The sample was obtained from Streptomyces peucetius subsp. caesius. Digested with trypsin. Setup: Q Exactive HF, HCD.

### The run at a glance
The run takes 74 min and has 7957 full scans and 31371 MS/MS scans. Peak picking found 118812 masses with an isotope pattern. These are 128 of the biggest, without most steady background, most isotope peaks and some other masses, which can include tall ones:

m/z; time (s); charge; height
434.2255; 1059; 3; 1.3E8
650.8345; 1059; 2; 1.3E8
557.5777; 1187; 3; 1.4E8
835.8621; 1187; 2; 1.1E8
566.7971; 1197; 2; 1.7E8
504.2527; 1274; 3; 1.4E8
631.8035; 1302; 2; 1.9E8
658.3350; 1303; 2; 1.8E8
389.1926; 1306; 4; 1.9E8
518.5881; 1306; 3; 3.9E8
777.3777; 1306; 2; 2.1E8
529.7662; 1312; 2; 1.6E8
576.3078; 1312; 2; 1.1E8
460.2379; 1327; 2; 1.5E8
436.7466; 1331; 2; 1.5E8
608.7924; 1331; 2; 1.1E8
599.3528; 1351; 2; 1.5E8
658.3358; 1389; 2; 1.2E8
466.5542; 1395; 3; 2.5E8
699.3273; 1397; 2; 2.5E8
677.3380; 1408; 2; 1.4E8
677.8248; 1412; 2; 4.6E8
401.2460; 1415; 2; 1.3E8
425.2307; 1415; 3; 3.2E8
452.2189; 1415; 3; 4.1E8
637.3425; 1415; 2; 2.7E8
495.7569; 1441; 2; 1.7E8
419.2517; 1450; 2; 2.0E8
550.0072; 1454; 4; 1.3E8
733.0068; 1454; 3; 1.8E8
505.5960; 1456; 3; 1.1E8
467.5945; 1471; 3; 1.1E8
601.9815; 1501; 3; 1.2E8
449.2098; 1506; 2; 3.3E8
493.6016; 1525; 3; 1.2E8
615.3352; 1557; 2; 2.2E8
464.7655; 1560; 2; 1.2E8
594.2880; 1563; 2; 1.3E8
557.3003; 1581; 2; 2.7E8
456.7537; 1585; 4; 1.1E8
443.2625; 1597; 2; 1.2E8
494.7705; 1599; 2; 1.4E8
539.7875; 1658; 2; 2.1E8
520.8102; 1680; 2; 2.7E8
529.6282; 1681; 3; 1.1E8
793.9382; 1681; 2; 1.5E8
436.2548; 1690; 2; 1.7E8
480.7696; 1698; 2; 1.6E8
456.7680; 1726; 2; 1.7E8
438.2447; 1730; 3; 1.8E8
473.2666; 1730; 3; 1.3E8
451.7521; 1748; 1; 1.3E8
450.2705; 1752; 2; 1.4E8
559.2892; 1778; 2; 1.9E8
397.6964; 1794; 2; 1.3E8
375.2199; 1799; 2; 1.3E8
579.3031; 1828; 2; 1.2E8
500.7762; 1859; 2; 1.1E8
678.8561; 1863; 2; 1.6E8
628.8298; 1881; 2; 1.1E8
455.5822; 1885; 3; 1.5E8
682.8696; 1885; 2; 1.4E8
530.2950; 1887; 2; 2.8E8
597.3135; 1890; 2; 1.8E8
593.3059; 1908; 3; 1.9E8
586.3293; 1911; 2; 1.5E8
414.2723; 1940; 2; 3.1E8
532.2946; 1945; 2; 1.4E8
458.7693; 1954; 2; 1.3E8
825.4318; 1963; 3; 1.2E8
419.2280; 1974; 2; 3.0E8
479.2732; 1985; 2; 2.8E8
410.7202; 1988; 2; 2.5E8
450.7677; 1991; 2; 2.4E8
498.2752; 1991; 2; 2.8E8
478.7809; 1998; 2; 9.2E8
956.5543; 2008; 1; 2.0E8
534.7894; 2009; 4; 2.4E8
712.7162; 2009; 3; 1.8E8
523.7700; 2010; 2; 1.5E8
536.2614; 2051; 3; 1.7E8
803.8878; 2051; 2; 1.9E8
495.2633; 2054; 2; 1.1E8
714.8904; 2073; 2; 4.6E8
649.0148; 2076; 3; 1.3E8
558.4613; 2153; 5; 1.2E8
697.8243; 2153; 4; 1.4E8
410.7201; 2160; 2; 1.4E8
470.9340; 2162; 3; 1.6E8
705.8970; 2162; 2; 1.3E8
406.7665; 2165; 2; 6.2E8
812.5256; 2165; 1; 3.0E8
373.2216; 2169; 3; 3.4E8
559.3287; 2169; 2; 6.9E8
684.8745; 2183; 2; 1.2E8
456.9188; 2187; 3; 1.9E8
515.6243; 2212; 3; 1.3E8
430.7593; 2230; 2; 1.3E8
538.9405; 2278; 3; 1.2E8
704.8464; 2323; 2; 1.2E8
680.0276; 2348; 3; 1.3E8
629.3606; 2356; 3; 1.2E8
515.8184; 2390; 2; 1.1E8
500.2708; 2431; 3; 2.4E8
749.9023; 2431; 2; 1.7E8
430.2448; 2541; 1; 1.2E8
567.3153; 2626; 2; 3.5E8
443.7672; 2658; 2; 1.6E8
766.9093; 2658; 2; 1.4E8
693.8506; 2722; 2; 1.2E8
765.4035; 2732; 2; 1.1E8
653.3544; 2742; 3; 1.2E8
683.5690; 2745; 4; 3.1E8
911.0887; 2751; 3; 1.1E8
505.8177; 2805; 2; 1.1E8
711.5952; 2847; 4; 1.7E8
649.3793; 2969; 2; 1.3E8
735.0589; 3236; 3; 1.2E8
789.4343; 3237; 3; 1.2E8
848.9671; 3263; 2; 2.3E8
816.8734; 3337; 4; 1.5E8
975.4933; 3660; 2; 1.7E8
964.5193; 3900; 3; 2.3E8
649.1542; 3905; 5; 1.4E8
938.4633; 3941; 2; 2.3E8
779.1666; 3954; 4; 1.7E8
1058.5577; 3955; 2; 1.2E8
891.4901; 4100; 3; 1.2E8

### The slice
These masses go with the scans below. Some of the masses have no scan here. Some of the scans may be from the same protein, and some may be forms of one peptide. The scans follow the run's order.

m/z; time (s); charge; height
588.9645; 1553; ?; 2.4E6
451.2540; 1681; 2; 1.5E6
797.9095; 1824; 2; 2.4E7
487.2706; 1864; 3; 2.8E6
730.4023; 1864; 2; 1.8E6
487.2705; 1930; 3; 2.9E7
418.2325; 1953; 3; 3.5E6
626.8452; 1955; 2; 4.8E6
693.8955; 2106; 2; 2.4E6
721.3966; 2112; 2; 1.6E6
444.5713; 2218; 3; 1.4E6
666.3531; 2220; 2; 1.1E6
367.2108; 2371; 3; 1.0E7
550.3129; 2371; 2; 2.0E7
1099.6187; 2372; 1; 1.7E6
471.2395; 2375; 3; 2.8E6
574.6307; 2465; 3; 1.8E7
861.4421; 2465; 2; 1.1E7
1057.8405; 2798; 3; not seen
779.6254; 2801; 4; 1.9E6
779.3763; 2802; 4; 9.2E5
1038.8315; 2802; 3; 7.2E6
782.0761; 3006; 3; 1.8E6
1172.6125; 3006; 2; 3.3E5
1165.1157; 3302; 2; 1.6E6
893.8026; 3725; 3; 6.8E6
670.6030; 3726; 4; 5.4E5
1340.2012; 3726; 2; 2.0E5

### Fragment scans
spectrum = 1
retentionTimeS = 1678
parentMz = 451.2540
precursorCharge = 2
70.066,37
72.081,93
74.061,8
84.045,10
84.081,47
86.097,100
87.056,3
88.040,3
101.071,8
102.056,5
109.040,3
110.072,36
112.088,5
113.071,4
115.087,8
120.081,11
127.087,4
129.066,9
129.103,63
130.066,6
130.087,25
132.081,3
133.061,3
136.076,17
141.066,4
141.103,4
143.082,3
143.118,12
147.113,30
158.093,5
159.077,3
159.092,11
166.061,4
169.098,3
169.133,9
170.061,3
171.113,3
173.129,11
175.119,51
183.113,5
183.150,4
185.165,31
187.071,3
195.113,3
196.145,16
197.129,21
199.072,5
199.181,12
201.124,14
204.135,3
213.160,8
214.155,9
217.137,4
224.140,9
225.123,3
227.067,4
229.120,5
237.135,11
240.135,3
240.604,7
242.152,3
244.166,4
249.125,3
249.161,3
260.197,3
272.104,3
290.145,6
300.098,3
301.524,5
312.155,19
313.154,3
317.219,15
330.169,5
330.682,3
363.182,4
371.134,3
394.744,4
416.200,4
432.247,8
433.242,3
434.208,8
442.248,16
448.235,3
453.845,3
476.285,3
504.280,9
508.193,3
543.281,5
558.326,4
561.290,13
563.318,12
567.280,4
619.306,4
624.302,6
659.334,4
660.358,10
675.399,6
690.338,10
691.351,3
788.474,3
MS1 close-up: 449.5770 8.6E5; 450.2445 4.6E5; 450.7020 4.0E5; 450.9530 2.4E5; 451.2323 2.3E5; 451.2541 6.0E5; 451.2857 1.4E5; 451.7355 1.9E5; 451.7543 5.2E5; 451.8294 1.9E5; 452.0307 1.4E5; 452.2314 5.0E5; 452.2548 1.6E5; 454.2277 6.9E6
Likeliest peptide: QLVEDGIK
Match confidence: 99%
From: S-adenosylmethionine synthase (samII, Q05H71)
Matched peaks: imm V at 72.08, imm E-H2O at 84.05, imm K-NH3 at 84.08, imm L/I at 86.10, imm D at 88.04, a1 at 101.07, imm E at 102.06, y1-H2O at 129.10, y1-NH3 at 130.09, y1 at 147.11, a2 at 214.16, b2-H2O at 224.14, b2-NH3 at 225.12, b2 at 242.15, y2 at 260.20, y3 at 317.22, y6²⁺ at 330.68, y4 at 432.25, precursor-H2O²⁺ at 442.25, y5-H2O at 543.28, y5 at 561.29, b5-H2O at 567.28, b6-H2O at 624.30, y6 at 660.36

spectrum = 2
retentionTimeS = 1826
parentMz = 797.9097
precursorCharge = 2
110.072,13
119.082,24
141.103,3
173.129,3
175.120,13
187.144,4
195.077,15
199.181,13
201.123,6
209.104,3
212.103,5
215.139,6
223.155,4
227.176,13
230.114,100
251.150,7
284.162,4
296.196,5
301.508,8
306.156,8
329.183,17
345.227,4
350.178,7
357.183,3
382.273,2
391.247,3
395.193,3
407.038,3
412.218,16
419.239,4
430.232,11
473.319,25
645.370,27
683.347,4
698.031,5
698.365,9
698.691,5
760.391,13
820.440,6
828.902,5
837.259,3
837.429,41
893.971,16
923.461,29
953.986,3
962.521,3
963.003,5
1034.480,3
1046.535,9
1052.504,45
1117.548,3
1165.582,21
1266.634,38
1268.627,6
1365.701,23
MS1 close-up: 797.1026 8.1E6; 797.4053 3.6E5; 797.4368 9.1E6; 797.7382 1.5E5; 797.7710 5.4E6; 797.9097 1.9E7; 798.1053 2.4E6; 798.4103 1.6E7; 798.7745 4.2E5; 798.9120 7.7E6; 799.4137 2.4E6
Likeliest peptide: TQVTIEYDGDKAVR
Match confidence: 99%
From: S-adenosylmethionine synthase (samII, Q05H71)
Matched peaks: int(VT-CO) at 173.13, y1 at 175.12, int(TI-CO) at 187.14, int(VT) at 201.12, b2-H2O at 212.10, int(TI) at 215.14, b2 at 230.11, b3 at 329.18, y3 at 345.23, b4-H2O at 412.22, b4 at 430.23, y4 at 473.32, y6 at 645.37, y12²⁺ at 683.35, y7 at 760.39, y8 at 923.46, y9-H2O at 1034.48, y9 at 1052.50, y10 at 1165.58, y11 at 1266.63, y12 at 1365.70

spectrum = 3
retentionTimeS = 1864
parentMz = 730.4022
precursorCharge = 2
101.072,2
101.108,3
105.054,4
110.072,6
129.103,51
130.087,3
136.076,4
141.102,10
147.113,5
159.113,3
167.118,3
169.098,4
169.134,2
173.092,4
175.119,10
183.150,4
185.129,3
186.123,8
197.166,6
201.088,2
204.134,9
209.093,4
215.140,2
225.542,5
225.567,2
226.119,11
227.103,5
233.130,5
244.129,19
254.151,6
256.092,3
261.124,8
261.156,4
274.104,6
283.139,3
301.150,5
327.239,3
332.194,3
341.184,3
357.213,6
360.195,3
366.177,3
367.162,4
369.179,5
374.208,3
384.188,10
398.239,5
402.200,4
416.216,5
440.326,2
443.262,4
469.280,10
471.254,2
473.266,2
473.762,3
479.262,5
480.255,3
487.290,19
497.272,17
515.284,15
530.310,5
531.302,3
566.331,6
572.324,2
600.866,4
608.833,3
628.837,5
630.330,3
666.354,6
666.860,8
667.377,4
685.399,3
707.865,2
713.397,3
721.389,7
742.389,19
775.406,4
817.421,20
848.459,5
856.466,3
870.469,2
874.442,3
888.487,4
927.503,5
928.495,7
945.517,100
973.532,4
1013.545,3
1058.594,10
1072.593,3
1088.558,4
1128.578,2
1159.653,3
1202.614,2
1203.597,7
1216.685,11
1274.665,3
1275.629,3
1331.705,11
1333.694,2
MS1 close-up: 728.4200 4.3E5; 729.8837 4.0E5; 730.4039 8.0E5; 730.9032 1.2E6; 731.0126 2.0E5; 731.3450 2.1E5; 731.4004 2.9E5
Likeliest peptide: KN(+0.98)GTIPYLRPDGK
Match confidence: 99%
From: S-adenosylmethionine synthase (samII, Q05H71)
Matched peaks: a1 at 101.11, y1-H2O at 129.10, y1-NH3 at 130.09, imm Y at 136.08, y1 at 147.11, y2-H2O at 186.12, y2 at 204.13, int(TI) at 215.14, b2-H2O at 226.12, b2-NH3 at 227.10, int(PY-CO) at 233.13, b2 at 244.13, int(N(+0.98)GT-H2O) at 256.09, int(PY) at 261.12, int(N(+0.98)GT) at 274.10, b3-H2O at 283.14, b3 at 301.15, int(IPY) at 374.21, b4-H2O at 384.19, b4 at 402.20, y4 at 416.22, y8²⁺ at 473.27, a5 at 487.29, b5-H2O at 497.27, b5 at 515.28, int(PYLR) at 530.31, y5 at 572.32, y11²⁺ at 608.83, b11²⁺ at 628.84, y12²⁺ at 666.35, y12²⁺ M+1 at 666.86, y6 at 685.40, precursor-H2O²⁺ at 721.39, int(PYLRPD) at 742.39, b7 at 775.41, y7 at 848.46, b8-H2O at 870.47, b8 at 888.49, y8-H2O at 927.50, y8-NH3 at 928.50, y8 at 945.52, y9 at 1058.59, y10 at 1159.65, y11 at 1216.69, y12 at 1331.71

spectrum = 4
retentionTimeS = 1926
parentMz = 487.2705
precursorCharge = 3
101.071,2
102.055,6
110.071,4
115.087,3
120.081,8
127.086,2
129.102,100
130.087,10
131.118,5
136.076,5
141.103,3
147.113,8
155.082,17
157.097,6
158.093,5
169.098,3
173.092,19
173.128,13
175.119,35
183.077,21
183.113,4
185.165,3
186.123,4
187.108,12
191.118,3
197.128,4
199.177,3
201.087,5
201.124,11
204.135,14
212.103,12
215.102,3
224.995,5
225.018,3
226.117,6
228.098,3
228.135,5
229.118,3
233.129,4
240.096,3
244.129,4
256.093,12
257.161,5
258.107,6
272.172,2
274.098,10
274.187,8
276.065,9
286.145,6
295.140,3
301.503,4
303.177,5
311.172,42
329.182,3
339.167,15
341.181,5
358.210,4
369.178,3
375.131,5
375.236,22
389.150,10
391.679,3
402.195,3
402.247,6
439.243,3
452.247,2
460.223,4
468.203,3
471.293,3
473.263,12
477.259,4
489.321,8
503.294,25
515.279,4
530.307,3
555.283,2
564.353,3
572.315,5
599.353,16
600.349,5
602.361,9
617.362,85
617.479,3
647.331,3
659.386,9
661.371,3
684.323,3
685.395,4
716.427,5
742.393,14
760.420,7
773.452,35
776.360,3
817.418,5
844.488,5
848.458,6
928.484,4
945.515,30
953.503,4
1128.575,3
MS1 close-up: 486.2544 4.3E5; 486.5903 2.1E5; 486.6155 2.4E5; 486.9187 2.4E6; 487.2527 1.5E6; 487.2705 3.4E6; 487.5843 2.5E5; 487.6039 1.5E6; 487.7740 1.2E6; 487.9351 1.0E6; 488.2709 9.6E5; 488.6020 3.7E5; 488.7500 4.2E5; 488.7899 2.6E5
Same neutral mass as scan 3, in a different charge state. Recurring here: scan 3's b5, y1, y2, y5, y6, y7, y8 and y8²⁺.
Likeliest peptide: KN(+0.98)GTIPYLRPDGK
Match confidence: 90%
From: S-adenosylmethionine synthase (samII, Q05H71)
Matched peaks: y1-H2O at 129.10, y1-NH3 at 130.09, imm Y at 136.08, y1 at 147.11, y2-H2O at 186.12, y2-NH3 at 187.11, y2 at 204.14, b2-H2O at 226.12, b2 at 244.13, b4 at 402.20, y8²⁺ at 473.26, b5 at 515.28, y5-NH3 at 555.28, y5 at 572.32, y6 at 685.40, y7 at 848.46, y8-NH3 at 928.48, y8 at 945.52

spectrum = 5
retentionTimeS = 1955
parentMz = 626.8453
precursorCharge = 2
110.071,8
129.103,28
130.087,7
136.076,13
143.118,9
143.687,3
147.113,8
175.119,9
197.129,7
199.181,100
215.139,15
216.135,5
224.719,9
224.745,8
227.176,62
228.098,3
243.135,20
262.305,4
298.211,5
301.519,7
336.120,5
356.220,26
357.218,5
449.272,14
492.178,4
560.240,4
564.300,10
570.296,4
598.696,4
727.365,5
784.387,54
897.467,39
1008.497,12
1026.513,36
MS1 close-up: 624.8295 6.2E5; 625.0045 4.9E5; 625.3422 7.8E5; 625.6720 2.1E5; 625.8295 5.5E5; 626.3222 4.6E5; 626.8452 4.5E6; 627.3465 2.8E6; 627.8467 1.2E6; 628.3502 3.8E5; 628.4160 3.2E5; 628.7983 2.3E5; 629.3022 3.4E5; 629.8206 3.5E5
Likeliest peptide: ILEIGYDSSKK
Match confidence: 99%
From: S-adenosylmethionine synthase (samII, Q05H71)
Matched peaks: y1-H2O at 129.10, y1-NH3 at 130.09, imm Y at 136.08, y1 at 147.11, a2 at 199.18, int(LE-CO) at 215.14, int(SK) at 216.14, b2 at 227.18, int(LE) at 243.14, int(GYD) at 336.12, b3 at 356.22, y4 at 449.27, y5 at 564.30, y10²⁺ at 570.30, y6 at 727.37, y7 at 784.39, y8 at 897.47, y9-H2O at 1008.50, y9 at 1026.51

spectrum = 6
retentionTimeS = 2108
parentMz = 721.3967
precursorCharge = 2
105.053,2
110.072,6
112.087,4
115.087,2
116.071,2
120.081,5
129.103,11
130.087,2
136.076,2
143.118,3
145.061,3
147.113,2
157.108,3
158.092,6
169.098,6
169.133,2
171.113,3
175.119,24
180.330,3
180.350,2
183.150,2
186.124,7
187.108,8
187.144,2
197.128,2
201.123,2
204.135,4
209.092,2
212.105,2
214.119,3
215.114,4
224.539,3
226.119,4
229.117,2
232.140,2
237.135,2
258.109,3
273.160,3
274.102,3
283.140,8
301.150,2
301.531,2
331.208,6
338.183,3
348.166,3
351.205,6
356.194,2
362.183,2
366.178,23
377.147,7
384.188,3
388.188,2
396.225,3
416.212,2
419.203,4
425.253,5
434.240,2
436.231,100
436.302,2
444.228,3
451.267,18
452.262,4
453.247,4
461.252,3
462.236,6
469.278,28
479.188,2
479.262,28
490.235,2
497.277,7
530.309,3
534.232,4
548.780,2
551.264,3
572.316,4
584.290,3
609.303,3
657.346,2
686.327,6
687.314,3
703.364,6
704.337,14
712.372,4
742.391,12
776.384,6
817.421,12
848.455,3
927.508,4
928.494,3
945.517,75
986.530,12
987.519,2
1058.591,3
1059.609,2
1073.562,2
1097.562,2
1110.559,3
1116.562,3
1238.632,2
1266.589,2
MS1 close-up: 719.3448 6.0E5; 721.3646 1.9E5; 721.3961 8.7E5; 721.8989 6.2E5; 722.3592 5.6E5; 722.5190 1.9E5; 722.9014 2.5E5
Compared with scan 4, this peptide measures about 18.01 Da lighter. The peaks in common include scan 4's y1, y2, y5, y7 and y8. Moved by the same mass: that scan's b2 to 226.12, b4 to 384.19, b5 to 497.28.
Likeliest peptide: KN(-17.03)GTIPYLRPDGK
Match confidence: 75%
From: S-adenosylmethionine synthase (samII, Q05H71), if the peptide is right
Matched peaks: imm R-NH3 at 112.09, y1-H2O at 129.10, y1-NH3 at 130.09, imm Y at 136.08, y1 at 147.11, y2-H2O at 186.12, y2-NH3 at 187.11, y2 at 204.14, b2-NH3 at 209.09, b2 at 226.12, b3 at 283.14, y3-H2O at 301.15, a4 at 356.19, b4-H2O at 366.18, b4 at 384.19, y4 at 416.21, a5 at 469.28, b5-H2O at 479.26, b5 at 497.28, int(PYLR) at 530.31, y5 at 572.32, y12²⁺ at 657.35, int(PYLRPD) at 742.39, y7 at 848.46, y8-H2O at 927.51, y8-NH3 at 928.49, y8 at 945.52, y9 at 1058.59

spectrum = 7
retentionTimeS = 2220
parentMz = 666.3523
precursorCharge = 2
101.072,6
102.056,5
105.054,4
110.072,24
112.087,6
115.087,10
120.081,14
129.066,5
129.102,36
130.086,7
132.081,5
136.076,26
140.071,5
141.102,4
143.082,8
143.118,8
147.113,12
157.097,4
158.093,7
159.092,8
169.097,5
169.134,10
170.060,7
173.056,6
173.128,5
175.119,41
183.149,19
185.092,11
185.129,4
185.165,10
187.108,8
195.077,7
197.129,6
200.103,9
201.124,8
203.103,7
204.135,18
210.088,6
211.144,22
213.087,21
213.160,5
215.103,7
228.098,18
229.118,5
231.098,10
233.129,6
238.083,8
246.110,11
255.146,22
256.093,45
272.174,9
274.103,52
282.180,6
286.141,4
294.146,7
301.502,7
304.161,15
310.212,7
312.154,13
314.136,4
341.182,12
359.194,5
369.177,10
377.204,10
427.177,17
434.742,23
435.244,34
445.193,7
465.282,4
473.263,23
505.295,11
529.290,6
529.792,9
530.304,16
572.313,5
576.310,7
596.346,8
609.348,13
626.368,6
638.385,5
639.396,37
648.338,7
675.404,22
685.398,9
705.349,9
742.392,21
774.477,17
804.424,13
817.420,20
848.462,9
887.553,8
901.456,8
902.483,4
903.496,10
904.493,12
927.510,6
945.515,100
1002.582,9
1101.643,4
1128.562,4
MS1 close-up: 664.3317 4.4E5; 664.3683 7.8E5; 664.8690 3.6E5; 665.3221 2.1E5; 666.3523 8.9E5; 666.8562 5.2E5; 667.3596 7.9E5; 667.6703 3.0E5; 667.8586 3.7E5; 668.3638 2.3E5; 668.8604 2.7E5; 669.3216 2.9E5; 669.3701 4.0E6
Relative to scan 4, this peptide measures about 128.10 Da lighter. The peaks in common include scan 4's y1, y2, y5, y6, y7, y8 and y8²⁺. Shifted by that mass: scan 4's b4 to 274.10 (b3 here).
Likeliest peptide: N(+0.98)GTIPYLRPDGK
Match confidence: 98%
From: S-adenosylmethionine synthase (samII, Q05H71)
Matched peaks: imm R-NH3 at 112.09, y1-H2O at 129.10, y1-NH3 at 130.09, imm Y at 136.08, y1 at 147.11, b2 at 173.06, y2-NH3 at 187.11, y2 at 204.14, a3 at 246.11, b3-H2O at 256.09, b3 at 274.10, b4-H2O at 369.18, y8²⁺ at 473.26, y5 at 572.31, y6 at 685.40, int(PYLRPD) at 742.39, y7 at 848.46, y8-H2O at 927.51, y8 at 945.52, b10 at 1128.56

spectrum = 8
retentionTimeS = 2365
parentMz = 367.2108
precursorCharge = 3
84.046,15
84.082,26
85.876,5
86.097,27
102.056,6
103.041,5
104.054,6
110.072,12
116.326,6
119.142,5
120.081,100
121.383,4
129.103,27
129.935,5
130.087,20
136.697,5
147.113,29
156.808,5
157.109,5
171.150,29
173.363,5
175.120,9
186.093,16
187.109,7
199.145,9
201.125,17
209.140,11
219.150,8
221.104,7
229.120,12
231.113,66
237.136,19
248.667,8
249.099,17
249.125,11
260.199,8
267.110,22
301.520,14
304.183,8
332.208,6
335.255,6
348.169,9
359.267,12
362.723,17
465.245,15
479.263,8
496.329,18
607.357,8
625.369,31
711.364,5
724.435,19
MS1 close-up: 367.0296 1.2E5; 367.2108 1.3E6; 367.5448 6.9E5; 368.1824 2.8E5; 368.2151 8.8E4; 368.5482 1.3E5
Likeliest peptide: EFVVEHVLK
Match confidence: 99%
From: S-adenosylmethionine synthase (samII, Q05H71)
Matched peaks: imm E-H2O at 84.05, imm K-NH3 at 84.08, imm L/I at 86.10, a1 at 102.06, imm H at 110.07, imm F at 120.08, y1-H2O at 129.10, y1-NH3 at 130.09, y1 at 147.11, int(VV-CO) at 171.15, int(VV) at 199.15, int(VE-CO) at 201.13, int(HV-CO) at 209.14, int(VE) at 229.12, int(HV) at 237.14, y4²⁺ at 248.67, int(EH-H2O) at 249.10, a2 at 249.13, y2 at 260.20, int(EH) at 267.11, y5-H2O²⁺ at 304.18, y3 at 359.27, y6²⁺ at 362.72, int(VVEH) at 465.25, int(EHVL) at 479.26, y4 at 496.33, y5-H2O at 607.36, y5 at 625.37, y6 at 724.44

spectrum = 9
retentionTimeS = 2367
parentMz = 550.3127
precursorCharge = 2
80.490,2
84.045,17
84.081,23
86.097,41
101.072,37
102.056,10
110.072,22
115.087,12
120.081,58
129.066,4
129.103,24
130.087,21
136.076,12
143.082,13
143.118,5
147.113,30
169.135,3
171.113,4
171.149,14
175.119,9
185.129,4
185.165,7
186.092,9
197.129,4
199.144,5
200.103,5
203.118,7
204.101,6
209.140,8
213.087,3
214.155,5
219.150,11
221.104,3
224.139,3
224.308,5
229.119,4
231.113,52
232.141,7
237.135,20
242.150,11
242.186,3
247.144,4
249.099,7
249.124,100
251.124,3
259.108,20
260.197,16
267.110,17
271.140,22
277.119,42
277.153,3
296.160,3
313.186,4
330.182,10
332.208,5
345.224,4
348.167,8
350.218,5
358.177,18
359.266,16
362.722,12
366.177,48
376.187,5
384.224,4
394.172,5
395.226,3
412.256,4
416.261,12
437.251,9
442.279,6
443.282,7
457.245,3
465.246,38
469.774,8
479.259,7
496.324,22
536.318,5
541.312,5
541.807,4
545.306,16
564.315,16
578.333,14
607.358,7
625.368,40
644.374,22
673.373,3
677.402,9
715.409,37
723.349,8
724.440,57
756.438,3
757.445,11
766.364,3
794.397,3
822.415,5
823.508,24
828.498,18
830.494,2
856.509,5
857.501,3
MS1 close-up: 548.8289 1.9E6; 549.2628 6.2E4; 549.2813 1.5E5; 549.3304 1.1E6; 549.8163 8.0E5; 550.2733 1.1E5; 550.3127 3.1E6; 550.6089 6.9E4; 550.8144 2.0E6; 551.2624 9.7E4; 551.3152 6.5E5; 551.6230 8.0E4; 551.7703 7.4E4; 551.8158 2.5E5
The same neutral mass as scan 8, at another charge and at about the same time. Recurring here: that scan's y1, y2, y3, y4, y5, y6 and y6²⁺.
Likeliest peptide: EFVVEHVLK
Match confidence: 99%
From: S-adenosylmethionine synthase (samII, Q05H71)
Matched peaks: imm E-H2O at 84.05, imm K-NH3 at 84.08, imm L/I at 86.10, a1 at 102.06, imm H at 110.07, imm F at 120.08, y1-H2O at 129.10, y1-NH3 at 130.09, y1 at 147.11, int(VV-CO) at 171.15, int(VV) at 199.14, int(HV-CO) at 209.14, int(FV-CO) at 219.15, int(VE) at 229.12, int(HV) at 237.14, y2-H2O at 242.19, int(FV) at 247.14, int(EH-H2O) at 249.10, a2 at 249.12, b2-H2O at 259.11, y2 at 260.20, int(EH) at 267.11, b2 at 277.12, y5²⁺ at 313.19, int(VEH-H2O) at 348.17, int(HVL) at 350.22, b3-H2O at 358.18, y3 at 359.27, y6²⁺ at 362.72, int(VEH) at 366.18, b3 at 376.19, y7²⁺ at 412.26, b4-H2O at 457.25, int(VVEH) at 465.25, int(EHVL) at 479.26, y4 at 496.32, precursor-H2O²⁺ at 541.31, y5-H2O at 607.36, y5 at 625.37, b6-H2O at 723.35, y6 at 724.44, b7-H2O at 822.42, y7 at 823.51
Looks chimeric with: AGIVSQVPLGR (2+), giving b2 at 129.07, y1 at 175.12, y2 at 232.14, b3 at 242.15, y3 at 345.22, y4 at 442.28, y7 at 756.44

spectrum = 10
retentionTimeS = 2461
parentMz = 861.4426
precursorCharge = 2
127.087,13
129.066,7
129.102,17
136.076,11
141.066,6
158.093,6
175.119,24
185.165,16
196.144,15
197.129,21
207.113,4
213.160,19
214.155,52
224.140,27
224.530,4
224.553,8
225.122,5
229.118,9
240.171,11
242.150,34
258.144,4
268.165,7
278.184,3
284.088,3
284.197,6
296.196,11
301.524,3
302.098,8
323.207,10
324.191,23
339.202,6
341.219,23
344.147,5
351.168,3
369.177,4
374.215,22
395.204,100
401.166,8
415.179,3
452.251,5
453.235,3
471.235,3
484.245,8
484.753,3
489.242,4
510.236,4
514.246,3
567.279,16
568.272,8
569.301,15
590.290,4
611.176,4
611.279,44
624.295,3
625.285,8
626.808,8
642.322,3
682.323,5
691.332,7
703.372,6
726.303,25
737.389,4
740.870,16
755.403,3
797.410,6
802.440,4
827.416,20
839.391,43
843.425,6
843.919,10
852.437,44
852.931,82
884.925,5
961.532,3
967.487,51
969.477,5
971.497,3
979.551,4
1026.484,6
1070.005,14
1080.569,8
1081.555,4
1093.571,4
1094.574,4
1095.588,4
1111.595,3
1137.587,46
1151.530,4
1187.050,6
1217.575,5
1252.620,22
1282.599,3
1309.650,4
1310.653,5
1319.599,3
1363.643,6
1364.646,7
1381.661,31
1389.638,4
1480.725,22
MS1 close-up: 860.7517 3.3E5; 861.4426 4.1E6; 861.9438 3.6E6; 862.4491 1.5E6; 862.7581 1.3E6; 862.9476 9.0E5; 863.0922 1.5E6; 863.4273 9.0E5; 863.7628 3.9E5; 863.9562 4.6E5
Relative to scan 1, the neutral mass is about 820.38 Da heavier. Recurring here: that scan's b2. Moved by the same mass: scan 1's y1 to 967.49 (y8 here), y2 to 1080.57 (y9 here), y3 to 1137.59 (y10 here), y4 to 1252.62 (y11 here), y5 to 1381.66 (y12 here).
Likeliest peptide: QLVEDGIKLDTDGYR
Match confidence: 99%
From: S-adenosylmethionine synthase (samII, Q05H71)
Matched peaks: imm Y at 136.08, y1-NH3 at 158.09, y1 at 175.12, int(LV-CO) at 185.17, int(LV) at 213.16, a2 at 214.16, b2-H2O at 224.14, b2-NH3 at 225.12, int(VE) at 229.12, b2 at 242.15, int(EDG-H2O) at 284.09, int(EDG) at 302.10, b3-H2O at 323.21, b3-NH3 at 324.19, b3 at 341.22, int(VED) at 344.15, y3 at 395.20, int(VEDG) at 401.17, b4-H2O at 452.25, b4-NH3 at 453.24, y8²⁺ at 484.25, y4 at 510.24, b5-H2O at 567.28, y10²⁺ at 569.30, y5 at 611.28, b6-H2O at 624.30, b6-NH3 at 625.29, y11²⁺ at 626.81, y12-H2O²⁺ at 682.32, y12²⁺ at 691.33, y6 at 726.30, b7-H2O at 737.39, y13²⁺ at 740.87, b7 at 755.40, y14²⁺ at 797.41, y7 at 839.39, precursor-H2O²⁺ at 852.44, precursor-NH3²⁺ at 852.93, y8 at 967.49, b9-NH3 at 979.55, y9 at 1080.57, b10-NH3 at 1094.57, b10 at 1111.60, y10 at 1137.59, y11 at 1252.62, b12-NH3 at 1310.65, y12-H2O at 1363.64, y12-NH3 at 1364.65, y12 at 1381.66, y13 at 1480.73

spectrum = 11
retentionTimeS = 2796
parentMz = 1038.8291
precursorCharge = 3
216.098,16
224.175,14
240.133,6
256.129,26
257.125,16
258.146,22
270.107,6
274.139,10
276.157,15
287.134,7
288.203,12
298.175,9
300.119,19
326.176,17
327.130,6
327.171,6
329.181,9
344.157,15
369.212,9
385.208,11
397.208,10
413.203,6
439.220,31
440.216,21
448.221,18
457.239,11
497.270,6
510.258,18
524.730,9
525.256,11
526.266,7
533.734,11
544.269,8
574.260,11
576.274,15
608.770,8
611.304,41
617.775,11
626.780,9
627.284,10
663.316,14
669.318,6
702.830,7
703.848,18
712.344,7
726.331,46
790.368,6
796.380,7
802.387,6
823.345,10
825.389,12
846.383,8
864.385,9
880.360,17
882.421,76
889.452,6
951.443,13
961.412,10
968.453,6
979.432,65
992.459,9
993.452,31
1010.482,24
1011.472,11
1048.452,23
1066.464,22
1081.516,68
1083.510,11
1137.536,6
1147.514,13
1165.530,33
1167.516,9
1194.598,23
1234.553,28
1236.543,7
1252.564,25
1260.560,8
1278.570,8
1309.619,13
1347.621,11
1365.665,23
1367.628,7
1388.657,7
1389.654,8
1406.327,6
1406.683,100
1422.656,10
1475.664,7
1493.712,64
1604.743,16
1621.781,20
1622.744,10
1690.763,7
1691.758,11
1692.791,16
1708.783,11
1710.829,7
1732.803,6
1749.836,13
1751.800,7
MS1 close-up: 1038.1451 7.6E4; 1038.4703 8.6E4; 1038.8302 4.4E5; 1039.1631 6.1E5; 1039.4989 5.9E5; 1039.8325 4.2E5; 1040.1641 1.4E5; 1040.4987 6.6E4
Likeliest peptide: KGFDGASC(+57.02)GVSVSIGAQSPDIAQGVDTAYEK
Match confidence: 99%
From: S-adenosylmethionine synthase (samII, Q05H71)
Matched peaks: b4-NH3²⁺ at 216.10, int(SVS-H2O) at 256.13, int(GAQ) at 257.13, y2-H2O at 258.15, int(SVS) at 274.14, y2 at 276.16, int(AQS) at 287.13, int(SPD) at 300.12, int(SIGA) at 329.18, int(GAQS) at 344.16, int(PDIA) at 397.21, y7²⁺ at 413.20, y3 at 439.22, b4 at 448.22, y4 at 510.26, b11-H2O²⁺ at 524.73, b11²⁺ at 533.73, b12-H2O²⁺ at 574.26, b6 at 576.27, y5 at 611.30, b13-H2O²⁺ at 617.78, b13²⁺ at 626.78, b13²⁺ M+1 at 627.28, b7 at 663.32, b15-H2O²⁺ at 702.83, y13²⁺ at 703.85, y6 at 726.33, b17-H2O²⁺ at 802.39, b8 at 823.35, y7 at 825.39, b18-NH3²⁺ at 846.38, b9 at 880.36, y8 at 882.42, a10 at 951.44, b10-H2O at 961.41, b10 at 979.43, y9-H2O at 992.46, y9-NH3 at 993.45, y9 at 1010.48, b11-H2O at 1048.45, b11 at 1066.46, y10 at 1081.52, a12 at 1137.54, b12-H2O at 1147.51, b12 at 1165.53, y11 at 1194.60, b13-H2O at 1234.55, b13 at 1252.56, y12 at 1309.62, b14-H2O at 1347.62, b14 at 1365.67, y13-H2O at 1388.66, y13-NH3 at 1389.65, y13 at 1406.68, b15 at 1422.66, b30-H2O²⁺ at 1475.66, b16 at 1493.71, b17-NH3 at 1604.74, b17 at 1621.78, b18-H2O at 1690.76, b18-NH3 at 1691.76, y16 at 1692.79, b18 at 1708.78, y17-NH3 at 1732.80, y17 at 1749.84

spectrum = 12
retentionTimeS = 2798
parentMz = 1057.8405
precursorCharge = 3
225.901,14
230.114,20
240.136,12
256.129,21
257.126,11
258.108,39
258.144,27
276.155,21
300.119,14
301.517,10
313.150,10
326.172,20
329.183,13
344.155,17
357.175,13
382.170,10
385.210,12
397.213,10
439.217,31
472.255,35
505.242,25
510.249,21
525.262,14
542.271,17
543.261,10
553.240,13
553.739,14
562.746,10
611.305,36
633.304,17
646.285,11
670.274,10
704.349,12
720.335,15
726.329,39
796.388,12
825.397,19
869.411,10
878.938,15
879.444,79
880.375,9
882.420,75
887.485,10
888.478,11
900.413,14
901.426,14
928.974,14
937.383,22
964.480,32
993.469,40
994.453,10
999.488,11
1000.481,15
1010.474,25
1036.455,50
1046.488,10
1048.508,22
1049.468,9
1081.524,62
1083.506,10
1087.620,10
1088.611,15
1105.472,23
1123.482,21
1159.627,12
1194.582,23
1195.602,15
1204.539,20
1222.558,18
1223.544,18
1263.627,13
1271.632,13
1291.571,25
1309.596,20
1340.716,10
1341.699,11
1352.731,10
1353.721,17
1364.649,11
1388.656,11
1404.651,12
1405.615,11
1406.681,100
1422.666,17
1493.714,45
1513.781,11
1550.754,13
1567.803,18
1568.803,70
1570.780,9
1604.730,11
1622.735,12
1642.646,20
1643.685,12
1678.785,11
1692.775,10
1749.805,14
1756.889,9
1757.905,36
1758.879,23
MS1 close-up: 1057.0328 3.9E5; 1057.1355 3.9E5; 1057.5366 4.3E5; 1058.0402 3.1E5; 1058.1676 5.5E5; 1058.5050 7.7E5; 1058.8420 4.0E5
Likeliest peptide: K(+57.02)GFDGASC(+57.02)GVSVSIGAQSPDIAQGVDTAYEK
Match confidence: 45%
Alternatives: (+57.02)-KGFDGASC(+57.02)GVSVSIGAQSPDIAQGVDTAYEK (confidence 15%); KGFD(+57.02)GASC(+57.02)GVSVSIGAQSPDIAQGVDTAYEK (confidence 10%)
From: S-adenosylmethionine synthase (samII, Q05H71), if the peptide is right
Matched peaks, taking the likeliest candidate: int(GAQ) at 257.13, y2-H2O at 258.14, y2 at 276.16, int(SPD) at 300.12, int(QSP) at 313.15, int(PDI) at 326.17, int(SIGA) at 329.18, int(GAQS) at 344.16, y3 at 439.22, b4 at 505.24, y4 at 510.25, b11-H2O²⁺ at 553.24, b11-NH3²⁺ at 553.74, y5 at 611.31, b6 at 633.30, b13-H2O²⁺ at 646.29, b7 at 720.34, y6 at 726.33, y7 at 825.40, b8 at 880.38, y8 at 882.42, b9 at 937.38, y9-NH3 at 993.47, y9 at 1010.47, b10 at 1036.46, y10 at 1081.52, b11-H2O at 1105.47, b11 at 1123.48, y11 at 1194.58, b12-H2O at 1204.54, b12 at 1222.56, b13-H2O at 1291.57, b13 at 1309.60, y13-H2O at 1388.66, b14-H2O at 1404.65, b14-NH3 at 1405.62, y13 at 1406.68, b14 at 1422.67, y14 at 1493.71, b16 at 1550.75, y15-NH3 at 1604.73, b17 at 1678.79, y16 at 1692.78, y17 at 1749.81

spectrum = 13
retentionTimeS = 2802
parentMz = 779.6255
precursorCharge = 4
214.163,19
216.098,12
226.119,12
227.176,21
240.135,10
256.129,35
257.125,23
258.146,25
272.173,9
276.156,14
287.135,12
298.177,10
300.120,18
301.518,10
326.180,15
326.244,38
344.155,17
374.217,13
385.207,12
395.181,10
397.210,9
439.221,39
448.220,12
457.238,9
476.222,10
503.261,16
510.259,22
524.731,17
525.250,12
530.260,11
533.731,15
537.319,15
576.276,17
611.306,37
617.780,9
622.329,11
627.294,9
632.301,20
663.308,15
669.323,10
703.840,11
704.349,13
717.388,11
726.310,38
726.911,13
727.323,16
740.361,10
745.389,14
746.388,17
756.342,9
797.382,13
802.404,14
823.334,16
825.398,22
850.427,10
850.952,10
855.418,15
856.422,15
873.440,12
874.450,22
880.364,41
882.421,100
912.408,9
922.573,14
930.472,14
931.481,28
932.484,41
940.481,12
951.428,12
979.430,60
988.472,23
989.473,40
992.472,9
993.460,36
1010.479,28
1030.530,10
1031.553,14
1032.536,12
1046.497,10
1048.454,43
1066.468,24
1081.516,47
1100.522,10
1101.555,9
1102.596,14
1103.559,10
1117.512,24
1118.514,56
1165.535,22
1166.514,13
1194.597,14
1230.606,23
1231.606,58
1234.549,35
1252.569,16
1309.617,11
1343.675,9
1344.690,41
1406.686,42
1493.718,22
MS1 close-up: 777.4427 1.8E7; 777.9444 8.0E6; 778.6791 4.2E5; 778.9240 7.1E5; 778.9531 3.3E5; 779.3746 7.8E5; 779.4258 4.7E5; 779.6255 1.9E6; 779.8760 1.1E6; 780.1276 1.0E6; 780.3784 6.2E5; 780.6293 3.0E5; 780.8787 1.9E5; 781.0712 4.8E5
Likeliest peptide: KGFDGASC(+57.02)GVSVSIGAQSPDIAQGVDTAYEK as its M+1 isotope
Match confidence: 99%
From: S-adenosylmethionine synthase (samII, Q05H71)
Matched peaks: b4-NH3²⁺ at 216.10, int(GAQ) at 257.13, y2-H2O at 258.15, y2 at 276.16, int(AQS) at 287.14, int(SPD) at 300.12, int(GAQS) at 344.16, int(PDIA) at 397.21, y3 at 439.22, b4 at 448.22, y4 at 510.26, b11-H2O²⁺ at 524.73, b11²⁺ at 533.73, b6 at 576.28, y5 at 611.31, b13-H2O²⁺ at 617.78, b7 at 663.31, y13²⁺ at 703.84, y13²⁺ M+1 at 704.35, b8 at 823.33, y7 at 825.40, b9 at 880.36, y8 at 882.42, b10 at 979.43, y9-H2O at 992.47, y9-NH3 at 993.46, y9 at 1010.48, b11-H2O at 1048.45, b11 at 1066.47, y10 at 1081.52, b12 at 1165.54, y11 at 1194.60, b13-H2O at 1234.55, b13 at 1252.57, y12 at 1309.62, y13 at 1406.69, b16 at 1493.72

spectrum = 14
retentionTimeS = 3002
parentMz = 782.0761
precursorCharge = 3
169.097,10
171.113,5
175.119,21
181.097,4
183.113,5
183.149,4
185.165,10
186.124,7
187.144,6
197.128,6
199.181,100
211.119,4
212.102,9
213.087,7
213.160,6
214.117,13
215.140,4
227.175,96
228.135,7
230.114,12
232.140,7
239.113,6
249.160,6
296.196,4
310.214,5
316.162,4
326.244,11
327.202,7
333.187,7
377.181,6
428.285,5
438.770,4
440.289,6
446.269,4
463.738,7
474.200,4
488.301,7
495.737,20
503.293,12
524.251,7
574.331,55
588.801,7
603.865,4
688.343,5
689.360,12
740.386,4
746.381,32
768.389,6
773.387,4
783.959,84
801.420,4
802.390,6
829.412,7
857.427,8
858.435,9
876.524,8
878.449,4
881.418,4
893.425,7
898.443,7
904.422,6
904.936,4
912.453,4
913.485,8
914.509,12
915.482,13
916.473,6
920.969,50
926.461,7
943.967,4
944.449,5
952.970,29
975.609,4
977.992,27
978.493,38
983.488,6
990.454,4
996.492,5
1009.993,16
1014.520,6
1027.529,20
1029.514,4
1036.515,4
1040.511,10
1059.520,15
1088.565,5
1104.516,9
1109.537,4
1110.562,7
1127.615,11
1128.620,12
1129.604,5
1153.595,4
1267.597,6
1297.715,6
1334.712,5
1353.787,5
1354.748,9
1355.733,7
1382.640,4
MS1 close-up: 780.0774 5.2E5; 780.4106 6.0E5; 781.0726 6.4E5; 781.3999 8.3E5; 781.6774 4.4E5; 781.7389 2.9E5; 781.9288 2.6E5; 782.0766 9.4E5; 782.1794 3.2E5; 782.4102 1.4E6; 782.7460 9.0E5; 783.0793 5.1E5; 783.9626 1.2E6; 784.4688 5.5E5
Likeliest peptide: LLVNPTGRFEIGGPM(+15.99)GDAGLTGR
Match confidence: 99%
From: S-adenosylmethionine synthase (samII, Q05H71)
Matched peaks: int(IG) at 171.11, y1 at 175.12, int(LV-CO) at 185.17, int(VN-CO) at 186.12, int(LT-CO) at 187.14, int(LT-H2O) at 197.13, a2 at 199.18, int(NP) at 212.10, int(LV) at 213.16, int(VN) at 214.12, int(LT) at 215.14, b2 at 227.18, int(IGG) at 228.14, y2 at 232.14, y3-NH3 at 316.16, b3 at 326.24, int(LVN) at 327.20, y3 at 333.19, b4 at 440.29, y4 at 446.27, y10-CH4SO²⁺ at 463.74, y10²⁺ at 495.74, y5 at 503.29, y11²⁺ at 524.25, y6 at 574.33, int(PTGRFE) at 688.34, y7 at 689.36, y8 at 746.38, y9-CH4SO at 829.41, y9 at 893.43, b18-H2O²⁺ at 912.45, y19-CH4SO²⁺ at 920.97, y19-H2O²⁺ at 943.97, y19-NH3²⁺ at 944.45, y19²⁺ at 952.97, y20-CH4SO²⁺ at 977.99, y20-CH4SO²⁺ M+1 at 978.49, y11-CH4SO at 983.49, y10 at 990.45, y20²⁺ at 1009.99, y21-CH4SO²⁺ at 1027.53, y12-CH4SO at 1040.51, y21²⁺ at 1059.52, y12 at 1104.52, b10 at 1127.62, b10 M+1 at 1128.62, y13-CH4SO at 1153.60, b12 at 1297.72, b13 at 1354.75

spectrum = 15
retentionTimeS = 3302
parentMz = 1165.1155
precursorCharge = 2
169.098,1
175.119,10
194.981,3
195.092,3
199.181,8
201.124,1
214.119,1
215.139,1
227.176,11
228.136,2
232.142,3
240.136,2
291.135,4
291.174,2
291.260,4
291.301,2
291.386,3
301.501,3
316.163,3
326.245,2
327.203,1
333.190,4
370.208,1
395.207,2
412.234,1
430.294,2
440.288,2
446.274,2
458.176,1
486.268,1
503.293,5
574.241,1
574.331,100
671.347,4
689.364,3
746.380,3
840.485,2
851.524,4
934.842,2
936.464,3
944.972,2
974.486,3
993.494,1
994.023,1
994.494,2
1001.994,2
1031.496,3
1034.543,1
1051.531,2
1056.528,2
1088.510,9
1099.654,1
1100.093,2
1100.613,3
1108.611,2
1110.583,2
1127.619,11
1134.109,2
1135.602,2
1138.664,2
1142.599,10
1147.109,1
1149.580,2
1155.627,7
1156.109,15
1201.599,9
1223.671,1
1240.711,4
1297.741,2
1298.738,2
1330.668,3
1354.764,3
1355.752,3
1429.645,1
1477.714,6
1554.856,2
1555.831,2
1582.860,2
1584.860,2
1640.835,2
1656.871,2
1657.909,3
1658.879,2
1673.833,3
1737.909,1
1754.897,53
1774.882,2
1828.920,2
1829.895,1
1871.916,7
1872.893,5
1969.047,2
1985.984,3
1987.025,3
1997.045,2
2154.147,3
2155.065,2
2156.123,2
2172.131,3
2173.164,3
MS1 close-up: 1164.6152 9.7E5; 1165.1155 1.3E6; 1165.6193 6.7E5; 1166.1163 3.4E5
Likeliest peptide: LLVNPTGRFEIGGPMGDAGLTGR as its M+1 isotope
Match confidence: 99%
From: S-adenosylmethionine synthase (samII, Q05H71)
Matched peaks: y1 at 175.12, a2 at 199.18, int(VN) at 214.12, int(LT) at 215.14, b2 at 227.18, int(IGG) at 228.14, y2 at 232.14, y3-NH3 at 316.16, b3 at 326.25, int(LVN) at 327.20, y3 at 333.19, int(PTGR) at 412.23, b4 at 440.29, y4 at 446.27, y5-NH3 at 486.27, y5 at 503.29, y6 at 574.33, y7-H2O at 671.35, y7 at 689.36, y8 at 746.38, b8 at 851.52, y19-NH3²⁺ at 936.46, y19²⁺ at 944.97, y10 at 974.49, y20-NH3²⁺ at 993.49, y20²⁺ at 1001.99, y11 at 1031.50, y21²⁺ at 1051.53, y12 at 1088.51, b10-NH3 at 1110.58, b10 at 1127.62, precursor-H2O²⁺ at 1155.63, precursor-NH3²⁺ at 1156.11, y13 at 1201.60, b11-NH3 at 1223.67, b11 at 1240.71, b12 at 1297.74, b12 M+1 at 1298.74, y14 at 1330.67, b13 at 1354.76, y15 at 1477.71, a15 at 1554.86, b15 at 1582.86, y17-NH3 at 1673.83, b17 at 1754.90, y18-NH3 at 1774.88, y19-NH3 at 1871.92, y20-NH3 at 1985.98

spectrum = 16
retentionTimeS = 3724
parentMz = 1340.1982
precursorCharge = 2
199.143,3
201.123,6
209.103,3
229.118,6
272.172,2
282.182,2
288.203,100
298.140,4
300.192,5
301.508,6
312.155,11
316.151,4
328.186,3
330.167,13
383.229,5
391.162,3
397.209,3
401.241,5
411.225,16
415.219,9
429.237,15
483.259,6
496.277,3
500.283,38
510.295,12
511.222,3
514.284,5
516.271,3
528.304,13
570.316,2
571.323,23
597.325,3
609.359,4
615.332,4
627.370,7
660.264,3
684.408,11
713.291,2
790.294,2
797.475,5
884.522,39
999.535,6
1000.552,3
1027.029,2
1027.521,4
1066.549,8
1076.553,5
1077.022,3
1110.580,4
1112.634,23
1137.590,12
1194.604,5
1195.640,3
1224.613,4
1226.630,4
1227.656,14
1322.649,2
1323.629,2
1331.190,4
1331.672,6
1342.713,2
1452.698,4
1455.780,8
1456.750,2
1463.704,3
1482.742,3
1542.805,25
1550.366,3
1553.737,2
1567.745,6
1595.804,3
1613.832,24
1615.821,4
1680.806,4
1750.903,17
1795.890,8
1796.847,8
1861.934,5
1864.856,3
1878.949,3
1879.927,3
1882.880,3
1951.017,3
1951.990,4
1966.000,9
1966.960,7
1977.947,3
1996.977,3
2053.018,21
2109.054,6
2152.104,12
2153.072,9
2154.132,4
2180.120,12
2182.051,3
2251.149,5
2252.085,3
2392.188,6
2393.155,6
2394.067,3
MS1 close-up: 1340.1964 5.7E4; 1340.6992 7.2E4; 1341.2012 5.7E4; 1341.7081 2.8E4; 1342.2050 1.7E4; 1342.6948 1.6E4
Likeliest peptide: LDTVVVSSQHASDIDLDSLLAPDIR
Match confidence: 99%
From: S-adenosylmethionine synthase (samII, Q05H71)
Matched peaks: int(VV) at 199.14, a2 at 201.12, int(HA) at 209.10, b2 at 229.12, int(LAP) at 282.18, y2 at 288.20, int(DTV-H2O) at 298.14, int(TVV) at 300.19, b3-H2O at 312.16, int(DTV) at 316.15, b3 at 330.17, int(LAPD) at 397.21, a4 at 401.24, b4-H2O at 411.23, int(DTVV) at 415.22, b4 at 429.24, y4-NH3 at 483.26, y4 at 500.28, b5-H2O at 510.30, b5 at 528.30, y5 at 571.32, b6-H2O at 609.36, b6 at 627.37, y6 at 684.41, y7 at 797.48, y8 at 884.52, y9 at 999.54, y19²⁺ at 1027.03, b10 at 1066.55, y20²⁺ at 1076.55, y10 at 1112.63, b11 at 1137.59, b12 at 1224.61, y11 at 1227.66, precursor-H2O²⁺ at 1331.19, precursor-NH3²⁺ at 1331.67, y13 at 1455.78, y14 at 1542.81, b15 at 1567.75, y15-H2O at 1595.80, y15 at 1613.83, y16 at 1750.90, b17 at 1795.89, y17-NH3 at 1861.93, b18-H2O at 1864.86, y17 at 1878.95, b18 at 1882.88, y18 at 1966.00, b19-H2O at 1977.95, y19 at 2053.02, b20 at 2109.05, y20 at 2152.10, b21 at 2180.12, y21 at 2251.15, b23 at 2392.19

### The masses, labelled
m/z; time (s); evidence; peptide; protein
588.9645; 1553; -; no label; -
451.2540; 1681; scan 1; QLVEDGIK; samII
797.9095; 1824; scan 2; TQVTIEYDGDKAVR; samII
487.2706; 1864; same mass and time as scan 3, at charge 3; KN(+0.98)GTIPYLRPDGK; samII
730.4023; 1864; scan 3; KN(+0.98)GTIPYLRPDGK; samII
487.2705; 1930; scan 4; KN(+0.98)GTIPYLRPDGK; samII
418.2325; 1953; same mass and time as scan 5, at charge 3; ILEIGYDSSKK; samII
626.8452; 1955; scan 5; ILEIGYDSSKK; samII
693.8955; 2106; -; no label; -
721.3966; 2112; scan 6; KN(-17.03)GTIPYLRPDGK (uncertain); samII, if the peptide is right
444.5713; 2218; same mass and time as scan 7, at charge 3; N(+0.98)GTIPYLRPDGK; samII
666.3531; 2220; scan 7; N(+0.98)GTIPYLRPDGK; samII
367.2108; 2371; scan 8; EFVVEHVLK; samII
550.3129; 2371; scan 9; EFVVEHVLK; samII
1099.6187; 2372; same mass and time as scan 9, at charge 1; EFVVEHVLK; samII
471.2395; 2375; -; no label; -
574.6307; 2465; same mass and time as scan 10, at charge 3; QLVEDGIKLDTDGYR; samII
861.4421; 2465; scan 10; QLVEDGIKLDTDGYR; samII
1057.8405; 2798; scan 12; K(+57.02)GFDGASC(+57.02)GVSVSIGAQSPDIAQGVDTAYEK (only a guess); samII, if the peptide is right
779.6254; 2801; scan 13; KGFDGASC(+57.02)GVSVSIGAQSPDIAQGVDTAYEK as its M+1 isotope; samII
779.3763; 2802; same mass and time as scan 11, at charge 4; KGFDGASC(+57.02)GVSVSIGAQSPDIAQGVDTAYEK; samII
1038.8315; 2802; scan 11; KGFDGASC(+57.02)GVSVSIGAQSPDIAQGVDTAYEK; samII
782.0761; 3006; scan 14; LLVNPTGRFEIGGPM(+15.99)GDAGLTGR; samII
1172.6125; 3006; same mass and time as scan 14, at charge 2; LLVNPTGRFEIGGPM(+15.99)GDAGLTGR; samII
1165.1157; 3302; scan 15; LLVNPTGRFEIGGPMGDAGLTGR as its M+1 isotope; samII
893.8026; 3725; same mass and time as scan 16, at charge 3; LDTVVVSSQHASDIDLDSLLAPDIR; samII
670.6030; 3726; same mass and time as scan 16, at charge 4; LDTVVVSSQHASDIDLDSLLAPDIR; samII
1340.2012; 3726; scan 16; LDTVVVSSQHASDIDLDSLLAPDIR; samII

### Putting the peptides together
- Scans 1, 2, 3, 4, 5, 7, 8, 9, 10, 11, 13, 14, 15 and 16: 10 peptides of S-adenosylmethionine synthase (samII, Q05H71). These scans cover residues 73-113 and 164-262 of its 402 residues. Scans 6 and 12 may belong here too.